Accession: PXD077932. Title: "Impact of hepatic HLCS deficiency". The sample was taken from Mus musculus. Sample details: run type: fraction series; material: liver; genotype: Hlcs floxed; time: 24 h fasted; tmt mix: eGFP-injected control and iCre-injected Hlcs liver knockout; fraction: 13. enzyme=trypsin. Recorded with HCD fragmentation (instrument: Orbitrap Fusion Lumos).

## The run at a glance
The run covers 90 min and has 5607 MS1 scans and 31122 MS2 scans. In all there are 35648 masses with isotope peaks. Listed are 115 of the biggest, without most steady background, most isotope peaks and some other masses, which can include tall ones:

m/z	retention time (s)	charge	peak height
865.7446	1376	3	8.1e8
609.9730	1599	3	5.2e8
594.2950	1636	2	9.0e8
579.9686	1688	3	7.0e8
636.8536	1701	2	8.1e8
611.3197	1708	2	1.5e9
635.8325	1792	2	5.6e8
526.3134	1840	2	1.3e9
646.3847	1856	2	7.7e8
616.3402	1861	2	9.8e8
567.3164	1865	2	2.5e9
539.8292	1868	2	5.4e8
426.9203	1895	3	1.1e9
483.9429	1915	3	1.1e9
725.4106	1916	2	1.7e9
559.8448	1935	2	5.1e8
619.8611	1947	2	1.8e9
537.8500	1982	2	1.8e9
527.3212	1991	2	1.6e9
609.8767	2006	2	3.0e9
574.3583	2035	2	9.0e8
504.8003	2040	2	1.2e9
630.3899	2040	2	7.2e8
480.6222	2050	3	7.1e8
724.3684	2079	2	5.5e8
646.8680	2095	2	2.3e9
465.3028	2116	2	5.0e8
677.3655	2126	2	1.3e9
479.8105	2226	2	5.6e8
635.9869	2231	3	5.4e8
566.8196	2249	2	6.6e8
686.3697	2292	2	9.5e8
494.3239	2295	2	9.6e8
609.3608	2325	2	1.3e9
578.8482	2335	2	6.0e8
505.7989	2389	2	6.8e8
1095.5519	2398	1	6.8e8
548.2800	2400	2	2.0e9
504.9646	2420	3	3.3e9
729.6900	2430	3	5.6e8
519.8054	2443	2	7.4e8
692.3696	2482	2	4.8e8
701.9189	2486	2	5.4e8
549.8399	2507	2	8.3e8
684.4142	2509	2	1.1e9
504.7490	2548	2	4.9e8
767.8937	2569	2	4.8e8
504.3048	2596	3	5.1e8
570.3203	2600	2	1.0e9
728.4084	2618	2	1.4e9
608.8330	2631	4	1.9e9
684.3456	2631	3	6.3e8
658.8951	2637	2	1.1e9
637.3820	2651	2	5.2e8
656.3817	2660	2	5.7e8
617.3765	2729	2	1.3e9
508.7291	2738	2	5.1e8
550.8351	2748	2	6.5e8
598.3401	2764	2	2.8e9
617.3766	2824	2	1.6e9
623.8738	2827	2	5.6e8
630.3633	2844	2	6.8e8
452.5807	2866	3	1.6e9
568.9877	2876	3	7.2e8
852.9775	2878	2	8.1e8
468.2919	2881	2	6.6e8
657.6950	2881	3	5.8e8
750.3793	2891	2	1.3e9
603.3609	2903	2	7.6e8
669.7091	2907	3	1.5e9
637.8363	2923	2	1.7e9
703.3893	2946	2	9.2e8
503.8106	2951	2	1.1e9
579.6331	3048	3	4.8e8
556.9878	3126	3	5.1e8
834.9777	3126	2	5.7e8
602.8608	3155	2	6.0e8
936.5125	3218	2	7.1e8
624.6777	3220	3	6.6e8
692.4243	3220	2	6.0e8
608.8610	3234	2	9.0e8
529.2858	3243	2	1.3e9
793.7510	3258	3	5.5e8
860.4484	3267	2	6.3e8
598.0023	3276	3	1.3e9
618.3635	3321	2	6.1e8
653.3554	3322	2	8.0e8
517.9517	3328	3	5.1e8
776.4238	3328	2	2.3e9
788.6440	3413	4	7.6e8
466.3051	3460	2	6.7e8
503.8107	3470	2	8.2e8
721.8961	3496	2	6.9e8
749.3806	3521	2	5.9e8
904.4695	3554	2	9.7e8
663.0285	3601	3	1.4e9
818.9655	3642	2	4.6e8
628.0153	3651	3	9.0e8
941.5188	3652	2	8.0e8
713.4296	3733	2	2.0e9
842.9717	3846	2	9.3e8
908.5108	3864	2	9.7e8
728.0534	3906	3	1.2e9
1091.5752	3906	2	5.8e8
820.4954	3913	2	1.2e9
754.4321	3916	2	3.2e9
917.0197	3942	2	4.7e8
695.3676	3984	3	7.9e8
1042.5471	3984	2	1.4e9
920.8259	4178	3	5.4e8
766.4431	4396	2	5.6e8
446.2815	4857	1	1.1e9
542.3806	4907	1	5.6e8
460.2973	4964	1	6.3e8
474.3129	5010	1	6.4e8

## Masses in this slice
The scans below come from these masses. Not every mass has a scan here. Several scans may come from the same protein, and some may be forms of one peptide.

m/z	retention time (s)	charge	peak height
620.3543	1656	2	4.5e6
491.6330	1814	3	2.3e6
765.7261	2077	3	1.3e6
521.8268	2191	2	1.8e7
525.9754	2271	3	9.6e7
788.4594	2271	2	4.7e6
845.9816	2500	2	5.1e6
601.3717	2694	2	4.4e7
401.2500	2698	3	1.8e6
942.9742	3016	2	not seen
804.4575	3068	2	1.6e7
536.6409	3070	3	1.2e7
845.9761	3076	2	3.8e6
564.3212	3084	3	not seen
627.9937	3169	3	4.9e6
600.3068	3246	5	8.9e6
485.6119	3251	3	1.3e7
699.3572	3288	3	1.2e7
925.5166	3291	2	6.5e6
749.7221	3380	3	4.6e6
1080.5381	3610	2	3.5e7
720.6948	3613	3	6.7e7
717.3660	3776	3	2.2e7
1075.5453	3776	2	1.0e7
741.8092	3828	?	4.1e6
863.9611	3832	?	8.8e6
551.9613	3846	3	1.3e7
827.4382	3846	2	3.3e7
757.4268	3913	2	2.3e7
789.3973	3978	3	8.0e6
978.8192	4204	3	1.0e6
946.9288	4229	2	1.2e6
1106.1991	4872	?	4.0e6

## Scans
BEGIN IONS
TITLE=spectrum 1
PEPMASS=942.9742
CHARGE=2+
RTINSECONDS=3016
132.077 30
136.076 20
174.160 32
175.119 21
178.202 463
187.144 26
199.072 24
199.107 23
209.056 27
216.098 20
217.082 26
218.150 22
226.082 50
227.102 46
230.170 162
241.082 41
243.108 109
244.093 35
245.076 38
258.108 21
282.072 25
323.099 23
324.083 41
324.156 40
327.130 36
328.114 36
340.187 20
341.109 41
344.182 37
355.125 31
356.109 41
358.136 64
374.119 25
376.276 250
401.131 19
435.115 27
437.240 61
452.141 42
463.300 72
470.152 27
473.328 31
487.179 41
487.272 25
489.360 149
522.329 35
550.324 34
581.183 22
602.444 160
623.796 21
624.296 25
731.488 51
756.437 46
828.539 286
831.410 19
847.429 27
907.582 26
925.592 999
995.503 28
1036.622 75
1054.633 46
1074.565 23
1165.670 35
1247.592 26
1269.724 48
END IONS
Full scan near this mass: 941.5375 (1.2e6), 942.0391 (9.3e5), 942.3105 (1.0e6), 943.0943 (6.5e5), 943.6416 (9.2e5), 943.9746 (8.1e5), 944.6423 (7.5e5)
What each peak is:
ES-H2O internal	199.072
EP-CO internal	199.107
SQ internal	216.098
ES internal	217.082
b2-NH3+	226.082
EP internal	227.102
cleaved tag	230.170
b2+	243.108
QD internal	244.093
DE internal	245.076
QE internal	258.108
EPP internal	324.156
PEL internal	340.187
b3-NH3+	341.109
DEE-H2O internal	356.109
b3+	358.136
DEE internal	374.119
y1+	376.276
PPEL internal	437.240
b4-NH3+	470.152
b4+	487.179
y2+	489.360
PPELL internal	550.324
y3+	602.444
y4+	731.488
y5+	828.539
y6-H2O+	907.582
y6+	925.592
y7-H2O+	1036.622
y7+	1054.633
y8-NH3+	1165.670
y9+	1269.724
Peptide call: NQDEESQEPPELLK(tmt) (99%)
Protein: ATP-binding cassette sub-family F member 1 (Abcf1, Q6P542)

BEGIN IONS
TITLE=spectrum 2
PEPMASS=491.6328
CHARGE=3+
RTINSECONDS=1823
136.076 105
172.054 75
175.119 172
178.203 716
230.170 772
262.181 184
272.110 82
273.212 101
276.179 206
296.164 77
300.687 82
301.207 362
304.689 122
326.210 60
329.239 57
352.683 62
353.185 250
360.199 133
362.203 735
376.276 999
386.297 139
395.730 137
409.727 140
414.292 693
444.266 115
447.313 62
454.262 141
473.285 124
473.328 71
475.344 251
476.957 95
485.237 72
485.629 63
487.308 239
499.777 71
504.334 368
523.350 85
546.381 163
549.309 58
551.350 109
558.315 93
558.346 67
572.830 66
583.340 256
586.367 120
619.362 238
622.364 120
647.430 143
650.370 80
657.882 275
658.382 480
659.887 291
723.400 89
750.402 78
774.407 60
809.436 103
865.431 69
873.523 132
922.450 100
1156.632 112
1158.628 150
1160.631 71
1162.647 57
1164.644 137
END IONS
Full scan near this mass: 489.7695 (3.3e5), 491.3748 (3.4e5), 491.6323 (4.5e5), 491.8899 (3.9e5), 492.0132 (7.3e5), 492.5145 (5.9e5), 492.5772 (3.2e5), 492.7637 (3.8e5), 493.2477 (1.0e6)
What each peak is:
cleaved tag	230.170
b3++	300.687
b1+	329.239
y1+	376.276
b2+	444.266
y2+	475.344
precursor-H2O+++	485.629
b7++	499.777
y3+	546.381
b8++	549.309
y8++	572.830
b3-NH3+	583.340
y4+	647.430
b5-NH3+	809.436
y6+	873.523
Peptide call: (tmt)-VDRPETAVK(tmt) (99%)
Protein: Acyl-CoA dehydrogenase family member 10 (Acad10, Q8K370)

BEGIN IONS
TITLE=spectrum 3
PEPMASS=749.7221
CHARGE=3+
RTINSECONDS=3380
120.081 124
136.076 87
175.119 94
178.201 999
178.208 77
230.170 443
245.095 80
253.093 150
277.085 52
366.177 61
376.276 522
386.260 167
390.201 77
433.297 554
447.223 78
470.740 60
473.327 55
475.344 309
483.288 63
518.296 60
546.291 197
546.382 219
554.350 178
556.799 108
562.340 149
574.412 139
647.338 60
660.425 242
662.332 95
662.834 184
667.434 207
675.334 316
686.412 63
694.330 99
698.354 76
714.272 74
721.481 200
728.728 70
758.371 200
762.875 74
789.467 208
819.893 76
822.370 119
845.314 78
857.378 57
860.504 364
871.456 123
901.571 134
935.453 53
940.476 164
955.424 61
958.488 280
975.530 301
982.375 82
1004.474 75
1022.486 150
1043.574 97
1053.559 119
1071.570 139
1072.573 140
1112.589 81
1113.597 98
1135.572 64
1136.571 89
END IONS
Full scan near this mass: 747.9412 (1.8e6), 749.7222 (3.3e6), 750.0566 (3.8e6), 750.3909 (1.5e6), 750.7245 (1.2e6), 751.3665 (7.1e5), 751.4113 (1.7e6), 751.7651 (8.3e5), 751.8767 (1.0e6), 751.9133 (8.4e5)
What each peak is:
cleaved tag	230.170
HD internal	253.093
EM(ox) internal	277.085
LHD internal	366.177
y1+	376.276
b1+	390.201
y2+	433.297
b2+	447.223
a3+	518.296
b3+	546.291
y3+	546.382
y8++	556.799
a4+	647.338
y4+	660.425
b4+	675.334
b10++	694.330
b5-CH4SO+	758.371
y5+	789.467
b5+	822.370
y6+	860.504
b6-CH4SO+	871.456
b6+	935.453
b7-CH4SO+	958.488
y7+	975.530
b7-H2O+	1004.474
b7+	1022.486
b8-CH4SO+	1071.570
b8-CH4SO+ isotope	1072.573
y8+	1112.589
y8+ isotope	1113.597
b8+	1135.572
b8+ isotope	1136.571
Peptide call: (tmt)-C(cam)GVEM(ox)LSLHDAENIGK(tmt) (99%)
Protein: Long-chain-fatty-acid--CoA ligase 5 (Acsl5, Q8JZR0)

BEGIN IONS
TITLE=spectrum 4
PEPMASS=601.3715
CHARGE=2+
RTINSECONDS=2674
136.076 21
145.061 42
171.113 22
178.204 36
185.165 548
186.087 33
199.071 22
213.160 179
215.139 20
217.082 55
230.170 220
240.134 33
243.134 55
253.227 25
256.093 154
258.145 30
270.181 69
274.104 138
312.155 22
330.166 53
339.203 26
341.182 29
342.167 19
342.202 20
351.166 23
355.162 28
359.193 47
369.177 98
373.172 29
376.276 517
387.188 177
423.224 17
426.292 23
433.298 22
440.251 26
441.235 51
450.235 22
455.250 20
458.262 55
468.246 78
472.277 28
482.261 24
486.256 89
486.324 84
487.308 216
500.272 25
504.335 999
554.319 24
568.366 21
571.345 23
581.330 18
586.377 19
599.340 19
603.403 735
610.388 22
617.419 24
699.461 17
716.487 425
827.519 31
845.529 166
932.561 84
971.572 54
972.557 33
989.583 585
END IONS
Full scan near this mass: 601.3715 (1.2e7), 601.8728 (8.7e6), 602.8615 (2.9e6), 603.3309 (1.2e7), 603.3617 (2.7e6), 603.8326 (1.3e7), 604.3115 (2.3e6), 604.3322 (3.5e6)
What each peak is:
GS internal	145.061
IG internal	171.113
a2+	185.165
SE-H2O internal	199.071
b2+	213.160
EL-CO internal	215.139
SE internal	217.082
cleaved tag	230.170
IGS-H2O internal	240.134
EL internal	243.134
GSE-H2O internal	256.093
IGS internal	258.145
b3+	270.181
GSE internal	274.104
SEL-H2O internal	312.155
SEL internal	330.166
b4-H2O+	339.203
ELV internal	342.202
y1+	376.276
IGSE internal	387.188
a5+	458.262
b5-H2O+	468.246
b5+	486.256
y2-H2O+	486.324
y2-NH3+	487.308
y2+	504.335
a6+	571.345
b6-H2O+	581.330
y3-NH3+	586.377
b6+	599.340
y3+	603.403
y4-NH3+	699.461
y4+	716.487
y5-H2O+	827.519
y5+	845.529
y6+	932.561
y7-H2O+	971.572
y7-NH3+	972.557
y7+	989.583
Peptide call: VIGSELVQK(tmt) (99%)
Protein: 26S proteasome regulatory subunit 7 (Psmc2, P46471)

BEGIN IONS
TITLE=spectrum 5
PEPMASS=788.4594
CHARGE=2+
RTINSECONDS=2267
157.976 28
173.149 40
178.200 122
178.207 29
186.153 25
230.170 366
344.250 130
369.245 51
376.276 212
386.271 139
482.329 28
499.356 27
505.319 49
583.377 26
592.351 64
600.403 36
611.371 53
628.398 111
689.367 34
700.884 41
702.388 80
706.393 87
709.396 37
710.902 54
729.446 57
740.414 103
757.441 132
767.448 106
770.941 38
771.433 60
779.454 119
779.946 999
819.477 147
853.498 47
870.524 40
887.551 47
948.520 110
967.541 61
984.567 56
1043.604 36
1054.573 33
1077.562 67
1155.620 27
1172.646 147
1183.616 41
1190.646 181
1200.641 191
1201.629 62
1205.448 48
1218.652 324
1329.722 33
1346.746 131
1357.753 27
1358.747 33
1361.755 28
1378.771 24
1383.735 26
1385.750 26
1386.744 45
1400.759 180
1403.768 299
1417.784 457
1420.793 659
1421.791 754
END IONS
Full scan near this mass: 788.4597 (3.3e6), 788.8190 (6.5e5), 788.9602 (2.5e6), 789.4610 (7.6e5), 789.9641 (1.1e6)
What each peak is:
cleaved tag	230.170
y1+	376.276
b1+	386.271
b2-NH3+	482.329
b2+	499.356
y2+	505.319
y3+	592.351
a3+	600.403
b3-NH3+	611.371
b3+	628.398
y4-NH3+	689.367
y4+	706.393
a4+	729.446
b4-NH3+	740.414
b4+	757.441
precursor-H2O++	779.454
precursor-NH3++	779.946
y5+	819.477
b5-NH3+	853.498
b5+	870.524
y6+	948.520
b6-NH3+	967.541
b6+	984.567
b7-NH3+	1054.573
y7+	1077.562
y8-H2O+	1172.646
b8-NH3+	1183.616
y8+	1190.646
b8+	1200.641
Peptide call: (tmt)-RLEELNSEK(tmt) (99%)
Protein: Glycogen debranching enzyme (Agl, F8VPN4)

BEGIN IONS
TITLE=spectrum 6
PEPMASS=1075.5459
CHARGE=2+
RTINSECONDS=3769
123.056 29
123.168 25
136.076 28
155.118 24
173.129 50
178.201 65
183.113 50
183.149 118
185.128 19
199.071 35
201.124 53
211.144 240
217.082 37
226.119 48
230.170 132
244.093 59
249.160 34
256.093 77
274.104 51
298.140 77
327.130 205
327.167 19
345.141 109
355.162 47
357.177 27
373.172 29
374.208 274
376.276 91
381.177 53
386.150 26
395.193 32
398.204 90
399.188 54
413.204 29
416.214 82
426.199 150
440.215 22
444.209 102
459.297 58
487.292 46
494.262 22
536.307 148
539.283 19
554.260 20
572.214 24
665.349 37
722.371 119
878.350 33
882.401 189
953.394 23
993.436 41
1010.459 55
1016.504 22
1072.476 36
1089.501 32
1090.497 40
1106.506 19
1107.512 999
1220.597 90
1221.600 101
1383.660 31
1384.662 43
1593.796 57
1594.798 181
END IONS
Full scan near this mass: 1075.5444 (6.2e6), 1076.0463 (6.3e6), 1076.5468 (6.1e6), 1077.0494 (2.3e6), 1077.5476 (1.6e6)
What each peak is:
imm(Y)	136.076
TV-CO internal	173.129
TV-H2O internal	183.113
IP-CO internal	183.149
DT-H2O internal	199.071
TV internal	201.124
IP internal	211.144
DT internal	217.082
PQ internal	226.119
cleaved tag	230.170
b3+	244.093
GDT-H2O internal	256.093
GDT internal	274.104
b4-H2O+	327.130
b4+	345.141
GDTV internal	373.172
PLY internal	374.208
y1+	376.276
PQC(cam) internal	386.150
a5+	416.214
b5-H2O+	426.199
b5+	444.209
IPLY internal	487.292
y2+	536.307
b6-H2O+	539.283
PQC(cam)GE internal	572.214
y3+	665.349
y4+	722.371
y5+	882.401
y6-NH3+	993.436
y6+	1010.459
y7-H2O+	1089.501
y7-H2O+ isotope	1090.497
y7+	1107.512
y8+	1220.597
y8+ isotope	1221.600
y9+	1383.660
y9+ isotope	1384.662
y11+	1593.796
Peptide call: AGDTVIPLYIPQC(cam)GEC(cam)K(tmt) (99%)
Protein: Alcohol dehydrogenase class-3 (Adh5, P28474)

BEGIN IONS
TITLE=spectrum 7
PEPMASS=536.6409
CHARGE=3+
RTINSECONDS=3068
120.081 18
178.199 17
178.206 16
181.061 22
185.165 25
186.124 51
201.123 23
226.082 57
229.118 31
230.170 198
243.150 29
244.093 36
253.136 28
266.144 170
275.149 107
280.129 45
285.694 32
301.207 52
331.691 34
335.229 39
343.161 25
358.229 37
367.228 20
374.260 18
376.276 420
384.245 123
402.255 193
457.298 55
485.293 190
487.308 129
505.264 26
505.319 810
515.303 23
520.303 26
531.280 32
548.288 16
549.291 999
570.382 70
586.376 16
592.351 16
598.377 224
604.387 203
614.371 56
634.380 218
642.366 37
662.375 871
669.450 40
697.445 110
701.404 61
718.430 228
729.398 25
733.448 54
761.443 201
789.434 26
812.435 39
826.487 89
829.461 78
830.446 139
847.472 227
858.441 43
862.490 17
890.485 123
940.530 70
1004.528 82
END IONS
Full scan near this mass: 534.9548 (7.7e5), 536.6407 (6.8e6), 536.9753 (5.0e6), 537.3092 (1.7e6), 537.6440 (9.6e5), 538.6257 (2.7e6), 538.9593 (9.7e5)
What each peak is:
VE-CO internal	201.123
EN-H2O internal	226.082
VE internal	229.118
cleaved tag	230.170
EN internal	244.093
b1+	301.207
VEN internal	343.161
a2+	374.260
y1+	376.276
b2-H2O+	384.245
b2+	402.255
b3-CH4SO+	485.293
y2-H2O+	487.308
y2+	505.319
b3-H2O+	531.280
b3+	549.291
y3-H2O+	586.376
b4-CH4SO+	598.377
y3+	604.387
a4+	634.380
b4+	662.375
b5-CH4SO+	697.445
y4-NH3+	701.404
y4+	718.430
a5+	733.448
b5+	761.443
b6-CH4SO+	826.487
y5-H2O+	829.461
y5-NH3+	830.446
y5+	847.472
a6+	862.490
b6+	890.485
b7-CH4SO+	940.530
b7+	1004.528
Peptide call: (tmt)-ATM(ox)LVENVEK(tmt) (99%)
Protein: Long-chain-fatty-acid--CoA ligase 5 (Acsl5, Q8JZR0)

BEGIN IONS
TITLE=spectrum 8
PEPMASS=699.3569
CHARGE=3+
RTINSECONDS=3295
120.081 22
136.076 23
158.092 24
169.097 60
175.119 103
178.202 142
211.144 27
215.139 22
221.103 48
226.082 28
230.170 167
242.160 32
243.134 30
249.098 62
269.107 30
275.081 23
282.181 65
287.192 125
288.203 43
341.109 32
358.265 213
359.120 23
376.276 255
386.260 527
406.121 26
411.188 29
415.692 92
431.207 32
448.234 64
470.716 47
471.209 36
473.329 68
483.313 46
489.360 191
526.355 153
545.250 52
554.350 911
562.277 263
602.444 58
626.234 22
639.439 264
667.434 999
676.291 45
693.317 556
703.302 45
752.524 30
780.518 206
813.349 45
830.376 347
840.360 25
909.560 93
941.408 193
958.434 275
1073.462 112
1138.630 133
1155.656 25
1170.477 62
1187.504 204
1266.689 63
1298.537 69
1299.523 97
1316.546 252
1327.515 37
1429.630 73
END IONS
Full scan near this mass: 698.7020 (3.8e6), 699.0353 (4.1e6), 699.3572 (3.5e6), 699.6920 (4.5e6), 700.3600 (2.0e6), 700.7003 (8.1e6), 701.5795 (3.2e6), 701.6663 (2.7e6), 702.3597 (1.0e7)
What each peak is:
y1-NH3+	158.092
PA internal	169.097
y1+	175.119
IE-CO internal	215.139
cleaved tag	230.170
IE internal	243.134
HM internal	269.107
NC(cam) internal	275.081
PAL internal	282.181
b1+	287.192
y2+	288.203
END-H2O internal	341.109
a2+	358.265
END internal	359.120
b2+	386.260
MNC(cam) internal	406.121
y6++	415.692
y3-NH3+	431.207
y3+	448.234
y7-NH3++	471.209
b3+	483.313
a4+	526.355
y4-NH3+	545.250
b4+	554.350
y4+	562.277
a5+	639.439
b5+	667.434
y5-NH3+	676.291
y5+	693.317
a6+	752.524
b6+	780.518
y6-NH3+	813.349
y6+	830.376
b7+	909.560
y7-NH3+	941.408
y7+	958.434
y8+	1073.462
b9+	1138.630
y9-NH3+	1170.477
y9+	1187.504
b10+	1266.689
y10-H2O+	1298.537
y10-NH3+	1299.523
y10+	1316.546
y11+	1429.630
Peptide call: (tmt)-GVPALIENDQHMNC(cam)IR (99%)
Protein: Glycogen debranching enzyme (Agl, F8VPN4)

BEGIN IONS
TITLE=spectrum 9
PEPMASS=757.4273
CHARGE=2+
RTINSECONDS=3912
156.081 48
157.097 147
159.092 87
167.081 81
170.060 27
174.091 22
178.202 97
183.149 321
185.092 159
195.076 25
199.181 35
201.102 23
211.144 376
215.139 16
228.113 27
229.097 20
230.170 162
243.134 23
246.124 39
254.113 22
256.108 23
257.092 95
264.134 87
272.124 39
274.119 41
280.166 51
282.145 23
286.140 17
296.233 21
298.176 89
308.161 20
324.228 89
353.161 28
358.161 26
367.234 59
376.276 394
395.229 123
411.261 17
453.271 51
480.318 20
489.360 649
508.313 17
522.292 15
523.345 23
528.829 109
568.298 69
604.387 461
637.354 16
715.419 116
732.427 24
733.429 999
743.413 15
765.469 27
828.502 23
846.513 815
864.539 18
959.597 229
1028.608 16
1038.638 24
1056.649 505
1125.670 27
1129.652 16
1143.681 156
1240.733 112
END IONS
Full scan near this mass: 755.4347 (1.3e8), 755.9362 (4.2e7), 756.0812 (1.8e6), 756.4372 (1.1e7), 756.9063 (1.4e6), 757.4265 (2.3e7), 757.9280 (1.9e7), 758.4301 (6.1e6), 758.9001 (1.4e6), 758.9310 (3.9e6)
What each peak is:
SP-CO internal	157.097
imm(W)	159.092
SP-H2O internal	167.081
PL-CO internal	183.149
SP internal	185.092
PL internal	211.144
IE-CO internal	215.139
cleaved tag	230.170
IE internal	243.134
a2+	246.124
SPS-H2O internal	254.113
b2-H2O+	256.108
PSP-H2O internal	264.134
SPS internal	272.124
b2+	274.119
SPL-H2O internal	280.166
PSP internal	282.145
SPL internal	298.176
PLI internal	324.228
b3-H2O+	353.161
IED internal	358.161
y1+	376.276
PSPL internal	395.229
SPLI internal	411.261
PLIE internal	453.271
y2+	489.360
PSPLI internal	508.313
y7++	528.829
PLIED internal	568.298
y3+	604.387
PSPLIE internal	637.354
y4-H2O+	715.419
y4+	733.429
y5-H2O+	828.502
y5+	846.513
y6+	959.597
y7-H2O+	1038.638
y7+	1056.649
y8-H2O+	1125.670
y8+	1143.681
y9+	1240.733
Peptide call: WSPSPLIEDLK(tmt) (99%)
Protein: Acyl-CoA dehydrogenase family member 10 (Acad10, Q8K370)

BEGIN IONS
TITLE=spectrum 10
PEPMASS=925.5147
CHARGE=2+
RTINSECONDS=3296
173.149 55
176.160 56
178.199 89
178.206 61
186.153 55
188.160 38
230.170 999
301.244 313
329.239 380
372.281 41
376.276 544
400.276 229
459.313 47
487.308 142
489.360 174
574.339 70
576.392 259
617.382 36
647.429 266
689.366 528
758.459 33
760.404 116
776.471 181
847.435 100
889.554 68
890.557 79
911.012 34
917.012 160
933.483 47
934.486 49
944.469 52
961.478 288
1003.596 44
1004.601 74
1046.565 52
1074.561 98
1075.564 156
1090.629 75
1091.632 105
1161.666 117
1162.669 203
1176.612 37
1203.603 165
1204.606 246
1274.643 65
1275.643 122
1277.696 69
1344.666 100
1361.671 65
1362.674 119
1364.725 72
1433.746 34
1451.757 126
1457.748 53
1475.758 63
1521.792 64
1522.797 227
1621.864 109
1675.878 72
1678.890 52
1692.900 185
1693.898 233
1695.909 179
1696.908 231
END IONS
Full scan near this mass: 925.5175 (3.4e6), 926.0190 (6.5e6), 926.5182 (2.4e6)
What each peak is:
cleaved tag	230.170
a1+	301.244
b1+	329.239
a2+	372.281
y1+	376.276
b2+	400.276
a3+	459.313
b3+	487.308
y2+	489.360
b4+	574.339
y3+	576.392
y4+	647.429
b5+	689.366
y5-H2O+	758.459
b6+	760.404
y5+	776.471
b7+	847.435
y6+	889.554
a8+	933.483
a8+ isotope	934.486
b8+	961.478
y7+	1003.596
a9+	1046.565
b9+	1074.561
y8+	1090.629
y9+	1161.666
b10+	1203.603
b10+ isotope	1204.606
b11+	1274.643
b12+	1361.671
y13+	1521.792
Peptide call: (tmt)-VASSDASNIEASIK(tmt) (99%)
Protein: Acyl-CoA dehydrogenase family member 10 (Acad10, Q8K370)

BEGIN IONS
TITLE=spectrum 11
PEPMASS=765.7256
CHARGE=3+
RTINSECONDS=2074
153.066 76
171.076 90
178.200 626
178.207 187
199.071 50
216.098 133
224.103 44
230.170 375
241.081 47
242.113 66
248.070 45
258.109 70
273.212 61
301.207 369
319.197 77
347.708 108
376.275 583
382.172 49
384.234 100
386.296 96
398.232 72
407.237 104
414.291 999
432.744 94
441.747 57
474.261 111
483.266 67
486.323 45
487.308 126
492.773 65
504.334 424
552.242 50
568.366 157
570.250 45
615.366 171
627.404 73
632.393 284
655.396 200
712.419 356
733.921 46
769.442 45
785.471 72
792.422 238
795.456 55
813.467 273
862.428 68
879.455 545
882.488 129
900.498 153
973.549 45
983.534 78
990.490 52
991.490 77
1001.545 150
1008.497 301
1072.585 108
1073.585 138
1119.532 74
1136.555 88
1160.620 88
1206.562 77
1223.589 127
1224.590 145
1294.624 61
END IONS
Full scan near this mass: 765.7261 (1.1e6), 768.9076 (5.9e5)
What each peak is:
SQ internal	216.098
PGS-H2O internal	224.103
cleaved tag	230.170
PGS internal	242.113
SC(cam) internal	248.070
QE internal	258.109
a1+	273.212
b1+	301.207
y1+	376.275
a2+	386.296
b2+	414.291
y2-H2O+	486.323
y2-NH3+	487.308
y2+	504.334
b4+	568.366
y3-NH3+	615.366
a5+	627.404
y3+	632.393
b5+	655.396
b6+	712.419
a7+	785.471
y4+	792.422
b7-H2O+	795.456
b7+	813.467
y5-NH3+	862.428
y5+	879.455
b8-H2O+	882.488
b8+	900.498
a9+	973.549
b9-H2O+	983.534
y6-H2O+	990.490
b9+	1001.545
y6+	1008.497
b10+	1072.585
b10+ isotope	1073.585
y7-NH3+	1119.532
y7+	1136.555
y8-NH3+	1206.562
y8+	1223.589
y8+ isotope	1224.590
y9+	1294.624
Peptide call: (tmt)-AIPGSGTSTASQESC(cam)QQK(tmt) (99%)
Protein: Transforming, acidic coiled-coil containing protein 2 (Tacc2, E9Q8T1)

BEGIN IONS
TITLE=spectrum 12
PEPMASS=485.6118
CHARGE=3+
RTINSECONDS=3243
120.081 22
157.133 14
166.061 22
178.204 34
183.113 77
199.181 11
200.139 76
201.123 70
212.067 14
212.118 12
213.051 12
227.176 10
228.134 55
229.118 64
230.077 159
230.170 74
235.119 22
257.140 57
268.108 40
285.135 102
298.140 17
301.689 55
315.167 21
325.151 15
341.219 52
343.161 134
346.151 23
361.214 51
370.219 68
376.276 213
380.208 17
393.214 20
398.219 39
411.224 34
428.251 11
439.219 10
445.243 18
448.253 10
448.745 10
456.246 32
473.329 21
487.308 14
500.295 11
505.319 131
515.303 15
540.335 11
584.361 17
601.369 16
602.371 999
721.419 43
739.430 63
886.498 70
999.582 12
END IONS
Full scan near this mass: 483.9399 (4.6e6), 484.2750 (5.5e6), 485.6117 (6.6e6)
What each peak is:
imm(F)	120.081
LI-CO internal	199.181
NL-CO internal	200.139
a2+	201.123
LI internal	227.176
NL internal	228.134
b2+	229.118
DN internal	230.077
cleaved tag	230.170
HP internal	235.119
FH-CO internal	257.140
FH internal	285.135
y3++	301.689
a3+	315.167
b3-H2O+	325.151
NLI internal	341.219
b3+	343.161
y4-H2O++	361.214
y4++	370.219
y1+	376.276
IFH internal	398.219
a4+	428.251
b4-NH3+	439.219
b4+	456.246
y2-H2O+	487.308
y6++	500.295
y2+	505.319
y3-H2O+	584.361
y3+	602.371
y4-H2O+	721.419
y4+	739.430
y5+	886.498
y6+	999.582
Peptide call: LDNLIFHPEK(tmt) (99%)
Protein: Acyl-CoA dehydrogenase family member 10 (Acad10, Q8K370)

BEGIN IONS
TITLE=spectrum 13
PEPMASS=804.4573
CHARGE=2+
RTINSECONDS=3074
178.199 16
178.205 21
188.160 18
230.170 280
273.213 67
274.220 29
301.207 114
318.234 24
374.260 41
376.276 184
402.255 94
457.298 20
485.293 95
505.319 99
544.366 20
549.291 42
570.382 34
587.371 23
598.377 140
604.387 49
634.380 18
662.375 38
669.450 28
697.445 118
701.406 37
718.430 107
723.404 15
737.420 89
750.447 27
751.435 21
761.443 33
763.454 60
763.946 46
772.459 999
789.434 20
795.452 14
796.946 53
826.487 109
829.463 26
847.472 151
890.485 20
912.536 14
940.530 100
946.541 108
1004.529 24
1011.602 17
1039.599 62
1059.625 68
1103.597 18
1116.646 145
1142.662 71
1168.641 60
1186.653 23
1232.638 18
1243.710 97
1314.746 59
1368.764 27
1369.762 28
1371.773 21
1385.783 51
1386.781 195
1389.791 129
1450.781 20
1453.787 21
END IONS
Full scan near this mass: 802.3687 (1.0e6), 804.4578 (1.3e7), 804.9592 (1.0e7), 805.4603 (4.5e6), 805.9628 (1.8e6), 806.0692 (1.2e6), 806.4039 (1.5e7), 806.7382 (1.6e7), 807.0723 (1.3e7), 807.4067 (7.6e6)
The same neutral mass as scan 7, at another charge and at about the same time. Shared peaks include that scan's b5+, b6+, b7+, y1+, y2+, y3+, y4+ and y5+.
What each peak is:
cleaved tag	230.170
a1+	273.213
b1+	301.207
a2+	374.260
y1+	376.276
b2+	402.255
b3-CH4SO+	485.293
y2+	505.319
b3+	549.291
b4-CH4SO+	598.377
y3+	604.387
a4+	634.380
b4+	662.375
b5-CH4SO+	697.445
y4-NH3+	701.406
y4+	718.430
b5+	761.443
precursor-CH4SO++	772.459
precursor-H2O++	795.452
b6-CH4SO+	826.487
y5-H2O+	829.463
y5+	847.472
b6+	890.485
b7-CH4SO+	940.530
y6+	946.541
b7+	1004.529
b8-CH4SO+	1039.599
y7+	1059.625
b8+	1103.597
y8-CH4SO+	1142.662
b9-CH4SO+	1168.641
b9+	1232.638
y9-CH4SO+	1243.710
Peptide call: (tmt)-ATM(ox)LVENVEK(tmt) (99%)
Protein: Long-chain-fatty-acid--CoA ligase 5 (Acsl5, Q8JZR0)

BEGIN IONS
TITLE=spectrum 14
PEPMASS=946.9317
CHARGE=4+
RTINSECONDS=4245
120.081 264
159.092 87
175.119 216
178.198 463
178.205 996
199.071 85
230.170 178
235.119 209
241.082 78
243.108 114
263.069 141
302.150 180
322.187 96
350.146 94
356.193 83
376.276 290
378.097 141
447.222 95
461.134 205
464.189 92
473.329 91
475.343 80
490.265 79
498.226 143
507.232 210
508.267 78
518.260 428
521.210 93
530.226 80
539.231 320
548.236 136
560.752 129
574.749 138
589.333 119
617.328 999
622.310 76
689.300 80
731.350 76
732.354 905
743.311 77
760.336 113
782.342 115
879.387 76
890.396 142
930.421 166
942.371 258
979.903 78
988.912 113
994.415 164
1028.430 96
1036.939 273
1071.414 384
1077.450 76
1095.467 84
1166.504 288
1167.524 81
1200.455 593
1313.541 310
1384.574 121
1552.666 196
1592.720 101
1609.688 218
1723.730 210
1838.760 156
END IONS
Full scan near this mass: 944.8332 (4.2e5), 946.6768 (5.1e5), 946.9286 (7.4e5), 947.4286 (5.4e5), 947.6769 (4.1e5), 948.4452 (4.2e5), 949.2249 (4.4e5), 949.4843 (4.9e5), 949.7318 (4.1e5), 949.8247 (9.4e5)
What each peak is:
imm(F)	120.081
imm(W)	159.092
y1+	175.119
cleaved tag	230.170
PH internal	235.119
DM(ox) internal	263.069
y2+	322.187
PHD internal	350.146
DM(ox)D internal	378.097
b2+	447.222
PHDN internal	464.189
a3+	490.265
y3+	508.267
b3+	518.260
PHDNG internal	521.210
a4+	589.333
b4+	617.328
y4+	622.310
b5+	732.354
y5+	782.342
b6+	879.387
b7-CH4SO+	930.421
y6+	942.371
y16-NH3++	979.903
b7+	994.415
y17-NH3++	1028.430
y17++	1036.939
y7+	1071.414
b8-H2O+	1077.450
b8+	1095.467
b9+	1166.504
y8+	1200.455
y9+	1313.541
y10+	1384.574
y12+	1552.666
y13+	1609.688
y14+	1723.730
y15+	1838.760
Peptide call: (tmt)-GC(cam)AVDM(ox)DTALATFIPHDNGPAAIEEC(cam)C(cam)NWFR picked at isotope +1 (99%)
Protein: Glycogen debranching enzyme (Agl, F8VPN4)

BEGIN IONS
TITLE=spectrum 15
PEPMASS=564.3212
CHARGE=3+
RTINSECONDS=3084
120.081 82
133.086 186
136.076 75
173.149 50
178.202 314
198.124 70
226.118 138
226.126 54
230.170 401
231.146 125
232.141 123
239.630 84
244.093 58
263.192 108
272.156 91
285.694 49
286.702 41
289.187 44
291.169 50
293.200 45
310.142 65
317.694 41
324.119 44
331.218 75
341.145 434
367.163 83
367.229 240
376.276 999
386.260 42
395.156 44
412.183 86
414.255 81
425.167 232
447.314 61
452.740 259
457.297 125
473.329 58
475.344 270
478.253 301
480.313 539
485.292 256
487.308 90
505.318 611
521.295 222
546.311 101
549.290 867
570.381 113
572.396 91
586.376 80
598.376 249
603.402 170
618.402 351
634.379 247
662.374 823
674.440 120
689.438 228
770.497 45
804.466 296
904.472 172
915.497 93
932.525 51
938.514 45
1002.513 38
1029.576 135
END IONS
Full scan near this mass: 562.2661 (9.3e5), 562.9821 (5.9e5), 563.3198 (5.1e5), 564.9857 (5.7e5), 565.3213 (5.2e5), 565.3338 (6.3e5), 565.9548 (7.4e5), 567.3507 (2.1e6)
What each peak is:
PQ-CO internal	198.124
PQ internal	226.118
cleaved tag	230.170
QD internal	244.093
b1+	331.218
PQD internal	341.145
y1+	376.276
PQDA internal	412.183
b2-CH4SO+	414.255
b2+	478.253
b3-CH4SO+	485.292
y2-H2O+	487.308
y2+	505.318
a3+	521.295
b3+	549.290
b4-CH4SO+	598.376
y3+	618.402
a4+	634.379
b4+	662.374
y4+	689.438
y5+	804.466
y6-NH3+	915.497
y6+	932.525
b7-CH4SO+	938.514
b7+	1002.513
y7+	1029.576
Peptide call: (tmt)-TM(ox)AIPQDALEK(tmt) (99%)
Protein: Acyl-CoA dehydrogenase family member 10 (Acad10, Q8K370)

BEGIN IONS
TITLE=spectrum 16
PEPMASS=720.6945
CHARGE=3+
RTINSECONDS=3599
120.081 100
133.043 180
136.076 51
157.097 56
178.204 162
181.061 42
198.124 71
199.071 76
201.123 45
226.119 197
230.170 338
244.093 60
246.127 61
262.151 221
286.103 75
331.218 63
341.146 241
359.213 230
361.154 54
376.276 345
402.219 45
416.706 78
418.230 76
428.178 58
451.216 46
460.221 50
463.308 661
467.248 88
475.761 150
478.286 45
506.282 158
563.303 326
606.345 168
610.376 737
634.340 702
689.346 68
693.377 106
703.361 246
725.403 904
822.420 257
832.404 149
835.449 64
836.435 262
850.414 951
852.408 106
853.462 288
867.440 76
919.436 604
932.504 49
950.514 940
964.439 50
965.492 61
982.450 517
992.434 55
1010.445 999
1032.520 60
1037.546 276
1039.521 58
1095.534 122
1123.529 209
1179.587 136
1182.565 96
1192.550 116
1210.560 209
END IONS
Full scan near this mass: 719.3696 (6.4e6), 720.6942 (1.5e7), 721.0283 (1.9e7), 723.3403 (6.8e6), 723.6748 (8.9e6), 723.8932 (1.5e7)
What each peak is:
imm(F)	120.081
imm(C(cam))	133.043
PQ-CO internal	198.124
IS internal	201.123
PQ internal	226.119
cleaved tag	230.170
QD internal	244.093
a1+	331.218
PQD internal	341.146
b1+	359.213
C(cam)IS internal	361.154
y1+	376.276
y5-H2O++	418.230
SPQD internal	428.178
y2+	463.308
y6-NH3++	467.248
y6++	475.761
a2+	478.286
b2+	506.282
b3+	563.303
a4+	606.345
y3+	610.376
b4+	634.340
b5-H2O+	703.361
y4+	725.403
a6+	822.420
b6-H2O+	832.404
y5-H2O+	835.449
y5-NH3+	836.435
b6+	850.414
y5+	853.462
y6-H2O+	932.504
y6+	950.514
a7+	982.450
b7-H2O+	992.434
b7+	1010.445
y7+	1037.546
a8+	1095.534
b8+	1123.529
a9+	1182.565
b9-H2O+	1192.550
b9+	1210.560
Peptide call: (tmt)-EFGASEC(cam)ISPQDFSK(tmt) (99%)
Protein: Alcohol dehydrogenase class-3 (Adh5, P28474)

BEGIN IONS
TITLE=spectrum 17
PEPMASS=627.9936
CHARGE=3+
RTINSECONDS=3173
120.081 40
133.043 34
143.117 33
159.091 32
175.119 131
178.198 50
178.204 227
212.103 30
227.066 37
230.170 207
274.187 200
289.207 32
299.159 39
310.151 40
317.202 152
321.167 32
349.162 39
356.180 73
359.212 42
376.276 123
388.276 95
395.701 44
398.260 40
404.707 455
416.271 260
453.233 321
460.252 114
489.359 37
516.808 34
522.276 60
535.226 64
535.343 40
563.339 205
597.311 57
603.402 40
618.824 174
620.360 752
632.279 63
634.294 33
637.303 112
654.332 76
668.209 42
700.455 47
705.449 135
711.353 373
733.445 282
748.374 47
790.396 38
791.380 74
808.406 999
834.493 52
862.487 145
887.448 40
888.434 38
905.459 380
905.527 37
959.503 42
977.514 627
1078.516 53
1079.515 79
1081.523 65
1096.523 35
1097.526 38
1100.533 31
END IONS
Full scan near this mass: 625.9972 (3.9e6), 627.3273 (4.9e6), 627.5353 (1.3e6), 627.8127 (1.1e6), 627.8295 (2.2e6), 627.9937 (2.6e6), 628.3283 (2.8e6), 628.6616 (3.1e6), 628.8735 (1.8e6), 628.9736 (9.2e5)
What each peak is:
imm(F)	120.081
y1+	175.119
PGG internal	212.103
cleaved tag	230.170
y2+	274.187
a1+	289.207
y5++	299.159
b1+	317.202
PGGH internal	349.162
y7++	356.180
a2+	388.276
y8-H2O++	395.701
b2-H2O+	398.260
y8++	404.707
b2+	416.271
y9++	453.233
y4+	460.252
PGGHGE internal	535.226
a3+	535.343
b3+	563.339
y5+	597.311
b4+	620.360
y6-NH3+	637.303
y6+	654.332
a5+	705.449
y7+	711.353
b5+	733.445
y8-H2O+	790.396
y8-NH3+	791.380
y8+	808.406
a6+	834.493
b6+	862.487
y9-H2O+	887.448
y9-NH3+	888.434
y9+	905.459
b7-H2O+	959.503
b7+	977.514
Peptide call: (tmt)-SVFGLEDPPGGHGEVR (99%)
Protein: Acyl-CoA dehydrogenase family member 10 (Acad10, Q8K370)

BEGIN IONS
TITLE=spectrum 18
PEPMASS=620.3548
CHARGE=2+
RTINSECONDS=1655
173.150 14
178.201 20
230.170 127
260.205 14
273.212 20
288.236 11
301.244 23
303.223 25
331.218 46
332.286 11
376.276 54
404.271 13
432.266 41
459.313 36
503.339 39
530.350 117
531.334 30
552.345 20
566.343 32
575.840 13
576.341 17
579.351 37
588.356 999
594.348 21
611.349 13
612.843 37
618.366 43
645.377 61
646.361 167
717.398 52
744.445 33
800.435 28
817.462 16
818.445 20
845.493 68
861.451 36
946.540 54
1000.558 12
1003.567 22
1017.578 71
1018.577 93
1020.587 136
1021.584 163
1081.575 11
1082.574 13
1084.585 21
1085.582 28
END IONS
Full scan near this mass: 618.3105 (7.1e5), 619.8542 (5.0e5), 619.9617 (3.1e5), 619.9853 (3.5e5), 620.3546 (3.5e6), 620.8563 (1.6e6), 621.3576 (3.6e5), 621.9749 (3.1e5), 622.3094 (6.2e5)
What each peak is:
cleaved tag	230.170
a1+	303.223
b1+	331.218
y1+	376.276
a2+	404.271
b2+	432.266
y2-CH4SO+	459.313
a3+	503.339
y3-CH4SO+	530.350
b3+	531.334
y3-H2O+	576.341
precursor-CH4SO++	588.356
y3+	594.348
precursor-H2O++	611.349
a4+	618.366
y4-CH4SO+	645.377
b4+	646.361
b5+	717.398
y5-CH4SO+	744.445
b6-CH4SO+	800.435
y6-CH4SO+	845.493
Peptide call: (tmt)-TTVDAM(ox)K(tmt) (99%)
Protein: Charged multivesicular body protein 5 (Chmp5, Q9D7S9)

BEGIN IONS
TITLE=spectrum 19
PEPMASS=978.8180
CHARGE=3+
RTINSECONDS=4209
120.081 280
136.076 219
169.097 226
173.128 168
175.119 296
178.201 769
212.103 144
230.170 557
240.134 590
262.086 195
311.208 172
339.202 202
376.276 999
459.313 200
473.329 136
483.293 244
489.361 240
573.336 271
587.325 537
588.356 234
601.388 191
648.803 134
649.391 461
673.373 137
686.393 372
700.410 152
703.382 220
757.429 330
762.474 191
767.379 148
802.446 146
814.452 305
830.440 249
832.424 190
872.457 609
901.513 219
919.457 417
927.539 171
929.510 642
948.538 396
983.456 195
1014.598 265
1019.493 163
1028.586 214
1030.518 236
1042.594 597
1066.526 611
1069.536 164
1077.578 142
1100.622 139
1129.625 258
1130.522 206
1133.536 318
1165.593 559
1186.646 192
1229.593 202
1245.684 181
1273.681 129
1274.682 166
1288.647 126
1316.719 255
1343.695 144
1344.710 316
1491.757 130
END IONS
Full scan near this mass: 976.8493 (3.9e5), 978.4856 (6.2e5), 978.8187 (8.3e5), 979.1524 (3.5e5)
What each peak is:
imm(F)	120.081
imm(Y)	136.076
cleaved tag	230.170
y1+	376.276
y2+	489.361
b3+	587.325
y3+	649.391
b4+	686.393
b5+	757.429
y4+	762.474
b6+	872.457
y6+	948.538
b7+	1019.493
b8-CH4SO+	1069.536
y7+	1077.578
b8+	1133.536
y9-NH3+	1288.647
y11+	1491.757
Peptide call: (tmt)-LEDVADM(ox)NYFSVNNEGEIC(cam)IK(tmt) (99%)
Protein: Long-chain-fatty-acid--CoA ligase 5 (Acsl5, Q8JZR0)

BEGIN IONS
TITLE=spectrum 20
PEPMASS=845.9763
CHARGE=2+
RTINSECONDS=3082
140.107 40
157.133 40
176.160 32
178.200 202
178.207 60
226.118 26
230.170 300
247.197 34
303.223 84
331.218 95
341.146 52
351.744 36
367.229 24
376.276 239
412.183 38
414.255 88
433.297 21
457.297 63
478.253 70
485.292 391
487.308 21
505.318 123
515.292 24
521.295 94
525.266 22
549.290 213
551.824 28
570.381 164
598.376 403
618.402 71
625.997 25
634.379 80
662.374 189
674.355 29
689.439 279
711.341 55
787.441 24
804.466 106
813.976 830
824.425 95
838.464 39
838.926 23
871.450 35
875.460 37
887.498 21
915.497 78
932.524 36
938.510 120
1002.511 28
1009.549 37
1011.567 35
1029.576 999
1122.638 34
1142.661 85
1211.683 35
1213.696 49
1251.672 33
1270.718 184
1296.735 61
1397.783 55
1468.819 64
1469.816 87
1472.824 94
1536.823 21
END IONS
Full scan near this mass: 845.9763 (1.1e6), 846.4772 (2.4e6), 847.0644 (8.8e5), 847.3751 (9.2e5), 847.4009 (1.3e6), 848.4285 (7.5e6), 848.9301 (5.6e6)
The same neutral mass as scan 15, at another charge and at about the same time. Shared peaks include scan 15's b7+, y1+, y2+, y3+, y4+, y5+, y6+ and y7+.
What each peak is:
PQ internal	226.118
cleaved tag	230.170
a1+	303.223
b1+	331.218
PQD internal	341.146
y1+	376.276
PQDA internal	412.183
b2-CH4SO+	414.255
b2+	478.253
b3-CH4SO+	485.292
y2-H2O+	487.308
y2+	505.318
y7++	515.292
a3+	521.295
PQDAL internal	525.266
b3+	549.290
b4-CH4SO+	598.376
y3+	618.402
a4+	634.379
b4+	662.374
y4+	689.439
y5-NH3+	787.441
y5+	804.466
precursor-CH4SO++	813.976
y6-NH3+	915.497
y6+	932.524
b7-CH4SO+	938.510
b7+	1002.511
b8-CH4SO+	1009.549
y7-H2O+	1011.567
y7+	1029.576
b9-CH4SO+	1122.638
y8+	1142.661
y9+	1213.696
b10-CH4SO+	1251.672
y10-CH4SO+	1296.735
Peptide call: (tmt)-TM(ox)AIPQDALEK(tmt) (99%)
Protein: Acyl-CoA dehydrogenase family member 10 (Acad10, Q8K370)

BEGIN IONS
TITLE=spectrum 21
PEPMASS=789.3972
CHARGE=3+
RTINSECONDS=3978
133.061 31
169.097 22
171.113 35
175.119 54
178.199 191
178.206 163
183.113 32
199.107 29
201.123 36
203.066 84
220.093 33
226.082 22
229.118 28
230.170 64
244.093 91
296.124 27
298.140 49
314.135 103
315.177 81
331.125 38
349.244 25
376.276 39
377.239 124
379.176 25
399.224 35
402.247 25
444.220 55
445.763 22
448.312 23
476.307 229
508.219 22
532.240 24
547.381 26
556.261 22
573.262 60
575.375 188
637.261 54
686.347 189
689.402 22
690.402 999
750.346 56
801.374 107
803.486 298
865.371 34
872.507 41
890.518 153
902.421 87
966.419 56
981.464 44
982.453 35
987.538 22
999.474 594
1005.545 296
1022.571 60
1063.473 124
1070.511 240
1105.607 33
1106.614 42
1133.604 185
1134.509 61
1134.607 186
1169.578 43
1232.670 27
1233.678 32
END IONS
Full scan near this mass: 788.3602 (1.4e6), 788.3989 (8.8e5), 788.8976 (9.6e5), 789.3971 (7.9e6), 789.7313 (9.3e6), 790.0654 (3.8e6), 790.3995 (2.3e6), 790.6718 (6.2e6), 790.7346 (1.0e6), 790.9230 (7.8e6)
What each peak is:
AP internal	169.097
VA internal	171.113
y1+	175.119
LS-H2O internal	183.113
PT internal	199.107
LS internal	201.123
SD internal	203.066
DL internal	229.118
cleaved tag	230.170
DQ internal	244.093
PTD-H2O internal	296.124
PTD internal	314.135
y3-CH4SO+	315.177
SDQ internal	331.125
a1+	349.244
b1+	377.239
y3+	379.176
y4-CH4SO+	444.220
a2+	448.312
b2+	476.307
y4+	508.219
y9++	532.240
a3+	547.381
PTDIE internal	556.261
y5-CH4SO+	573.262
b3+	575.375
y5+	637.261
y6-CH4SO+	686.347
b4+	690.402
y6+	750.346
y7-CH4SO+	801.374
b5+	803.486
y7+	865.371
b6-H2O+	872.507
b6+	890.518
y8-CH4SO+	902.421
y8+	966.419
b7-H2O+	987.538
y9-CH4SO+	999.474
b7+	1005.545
y9+	1063.473
y10-CH4SO+	1070.511
a8+	1105.607
a8+ isotope	1106.614
b8+	1133.604
y10+	1134.509
b8+ isotope	1134.607
y11-CH4SO+	1169.578
b9+	1232.670
b9+ isotope	1233.678
Peptide call: (tmt)-FVVDLSDQVAPTDIEEGM(ox)R (99%)
Protein: 26S proteasome regulatory subunit 7 (Psmc2, P46471)

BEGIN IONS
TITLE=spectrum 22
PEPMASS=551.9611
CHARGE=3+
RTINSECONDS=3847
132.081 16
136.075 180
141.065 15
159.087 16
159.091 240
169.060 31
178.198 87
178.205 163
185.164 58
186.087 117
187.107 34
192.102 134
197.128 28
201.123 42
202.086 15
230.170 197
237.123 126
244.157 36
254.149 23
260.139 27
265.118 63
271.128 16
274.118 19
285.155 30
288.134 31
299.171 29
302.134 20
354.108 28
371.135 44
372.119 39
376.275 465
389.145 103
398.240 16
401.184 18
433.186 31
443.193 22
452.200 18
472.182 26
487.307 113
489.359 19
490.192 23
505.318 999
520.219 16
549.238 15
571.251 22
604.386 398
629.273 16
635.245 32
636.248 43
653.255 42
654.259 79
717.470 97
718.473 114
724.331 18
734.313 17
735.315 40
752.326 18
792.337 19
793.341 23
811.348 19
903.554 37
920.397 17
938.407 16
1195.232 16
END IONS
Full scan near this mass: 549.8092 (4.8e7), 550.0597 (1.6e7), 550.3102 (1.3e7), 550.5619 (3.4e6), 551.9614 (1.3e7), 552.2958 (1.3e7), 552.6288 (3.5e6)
What each peak is:
imm(Y)	136.075
imm(W)	159.091
GQ internal	186.087
cleaved tag	230.170
a2+	237.123
y2-H2O++	244.157
TW-CO internal	260.139
b2+	265.118
WS internal	274.118
VGQ internal	285.155
TW internal	288.134
GQL internal	299.171
SDV internal	302.134
WSD-H2O internal	371.135
y1+	376.275
WSD internal	389.145
VGQL internal	398.240
b3-H2O+	433.186
y2-H2O+	487.307
TWSD internal	490.192
y2+	505.318
b4-H2O+	520.219
y3+	604.386
b5-H2O+	635.245
b5+	653.255
y4+	717.470
a6+	724.331
b6-H2O+	734.313
b6+	752.326
Peptide call: YTWSDVGQLVEK(tmt) (99%)
Protein: Glycogen debranching enzyme (Agl, F8VPN4)

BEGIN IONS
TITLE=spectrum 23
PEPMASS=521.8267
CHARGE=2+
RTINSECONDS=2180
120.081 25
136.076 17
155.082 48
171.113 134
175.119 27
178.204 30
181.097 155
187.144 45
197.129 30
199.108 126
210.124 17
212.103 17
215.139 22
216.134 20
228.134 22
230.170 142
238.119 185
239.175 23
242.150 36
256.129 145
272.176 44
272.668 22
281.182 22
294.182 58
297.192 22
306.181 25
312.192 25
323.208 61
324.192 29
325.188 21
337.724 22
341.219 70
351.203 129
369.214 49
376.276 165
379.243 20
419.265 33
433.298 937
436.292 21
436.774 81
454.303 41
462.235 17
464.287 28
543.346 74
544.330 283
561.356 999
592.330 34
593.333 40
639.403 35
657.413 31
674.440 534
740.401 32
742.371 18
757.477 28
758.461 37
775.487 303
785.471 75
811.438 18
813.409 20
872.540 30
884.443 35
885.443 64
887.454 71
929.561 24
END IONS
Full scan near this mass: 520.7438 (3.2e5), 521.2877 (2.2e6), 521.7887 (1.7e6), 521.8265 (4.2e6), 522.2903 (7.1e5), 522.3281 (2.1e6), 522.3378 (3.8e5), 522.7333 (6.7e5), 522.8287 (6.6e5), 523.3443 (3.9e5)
What each peak is:
GP internal	155.082
b2+	171.113
PT-H2O internal	181.097
TL-CO internal	187.144
TL-H2O internal	197.129
PT internal	199.108
TL internal	215.139
cleaved tag	230.170
GPT-H2O internal	238.119
LQ internal	242.150
GPT internal	256.129
PTL-H2O internal	294.182
PTL internal	312.192
y4++	337.724
a4+	341.219
b4-H2O+	351.203
b4+	369.214
y1+	376.276
y5-H2O++	379.243
y2+	433.298
y6++	436.774
b5-H2O+	464.287
y3-H2O+	543.346
y3-NH3+	544.330
y3+	561.356
b6-NH3+	593.333
y4-NH3+	657.413
y4+	674.440
y5-H2O+	757.477
y5-NH3+	758.461
y5+	775.487
y6+	872.540
y7+	929.561
Peptide call: LGPTLQGK(tmt) (99%)
Protein: Glycogen debranching enzyme (Agl, F8VPN4)

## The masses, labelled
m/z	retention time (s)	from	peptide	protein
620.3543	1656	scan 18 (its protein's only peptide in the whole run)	(tmt)-TTVDAM(ox)K(tmt)	Chmp5 (rests on one peptide)
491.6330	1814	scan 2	(tmt)-VDRPETAVK(tmt)	Acad10
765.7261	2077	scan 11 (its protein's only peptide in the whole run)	(tmt)-AIPGSGTSTASQESC(cam)QQK(tmt)	Tacc2 (rests on one peptide)
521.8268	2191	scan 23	LGPTLQGK(tmt)	Agl
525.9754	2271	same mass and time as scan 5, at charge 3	(tmt)-RLEELNSEK(tmt)	Agl
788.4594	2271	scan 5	(tmt)-RLEELNSEK(tmt)	Agl
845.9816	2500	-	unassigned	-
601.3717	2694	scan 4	VIGSELVQK(tmt)	Psmc2
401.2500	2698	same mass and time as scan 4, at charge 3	VIGSELVQK(tmt)	Psmc2
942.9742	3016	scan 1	NQDEESQEPPELLK(tmt)	Abcf1
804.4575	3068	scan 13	(tmt)-ATM(ox)LVENVEK(tmt)	Acsl5
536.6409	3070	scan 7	(tmt)-ATM(ox)LVENVEK(tmt)	Acsl5
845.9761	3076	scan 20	(tmt)-TM(ox)AIPQDALEK(tmt)	Acad10
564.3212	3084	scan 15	(tmt)-TM(ox)AIPQDALEK(tmt)	Acad10
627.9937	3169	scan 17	(tmt)-SVFGLEDPPGGHGEVR	Acad10
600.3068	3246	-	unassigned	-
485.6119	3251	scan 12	LDNLIFHPEK(tmt)	Acad10
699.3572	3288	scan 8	(tmt)-GVPALIENDQHMNC(cam)IR	Agl
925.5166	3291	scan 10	(tmt)-VASSDASNIEASIK(tmt)	Acad10
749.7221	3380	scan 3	(tmt)-C(cam)GVEM(ox)LSLHDAENIGK(tmt)	Acsl5
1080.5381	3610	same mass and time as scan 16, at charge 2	(tmt)-EFGASEC(cam)ISPQDFSK(tmt)	Adh5
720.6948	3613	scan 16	(tmt)-EFGASEC(cam)ISPQDFSK(tmt)	Adh5
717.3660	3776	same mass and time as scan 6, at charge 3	AGDTVIPLYIPQC(cam)GEC(cam)K(tmt)	Adh5
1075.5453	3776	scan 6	AGDTVIPLYIPQC(cam)GEC(cam)K(tmt)	Adh5
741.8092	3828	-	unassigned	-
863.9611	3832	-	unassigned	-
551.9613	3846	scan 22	YTWSDVGQLVEK(tmt)	Agl
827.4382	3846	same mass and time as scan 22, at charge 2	YTWSDVGQLVEK(tmt)	Agl
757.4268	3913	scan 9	WSPSPLIEDLK(tmt)	Acad10
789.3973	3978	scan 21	(tmt)-FVVDLSDQVAPTDIEEGM(ox)R	Psmc2
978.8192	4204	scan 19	(tmt)-LEDVADM(ox)NYFSVNNEGEIC(cam)IK(tmt)	Acsl5
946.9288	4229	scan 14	(tmt)-GC(cam)AVDM(ox)DTALATFIPHDNGPAAIEEC(cam)C(cam)NWFR picked at isotope +1	Agl
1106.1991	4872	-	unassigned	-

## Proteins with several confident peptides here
- Scans 2, 9, 10, 12, 15, 17 and 20: 6 peptides of Acyl-CoA dehydrogenase family member 10 (Acad10, Q8K370). These scans cover residues 231-239, 262-272, 466-475, 695-705, 799-812 and 873-888 of its 1069 residues.
- Scans 3, 7, 13 and 19: 3 peptides of Long-chain-fatty-acid--CoA ligase 5 (Acsl5, Q8JZR0). These scans cover residues 191-200, 226-241 and 476-496 of its 683 residues.
- Scans 4 and 21: 2 peptides of 26S proteasome regulatory subunit 7 (Psmc2, P46471). These scans cover residues 121-139 and 240-248 of its 433 residues.
- Scans 5, 8, 14, 22 and 23: 5 peptides of Glycogen debranching enzyme (Agl, F8VPN4). These scans cover residues 35-42, 192-203, 270-285, 345-375 and 377-385 of its 1532 residues.
- Scans 6 and 16: 2 peptides of Alcohol dehydrogenase class-3 (Adh5, P28474). These scans cover residues 85-101 and 234-248 of its 374 residues.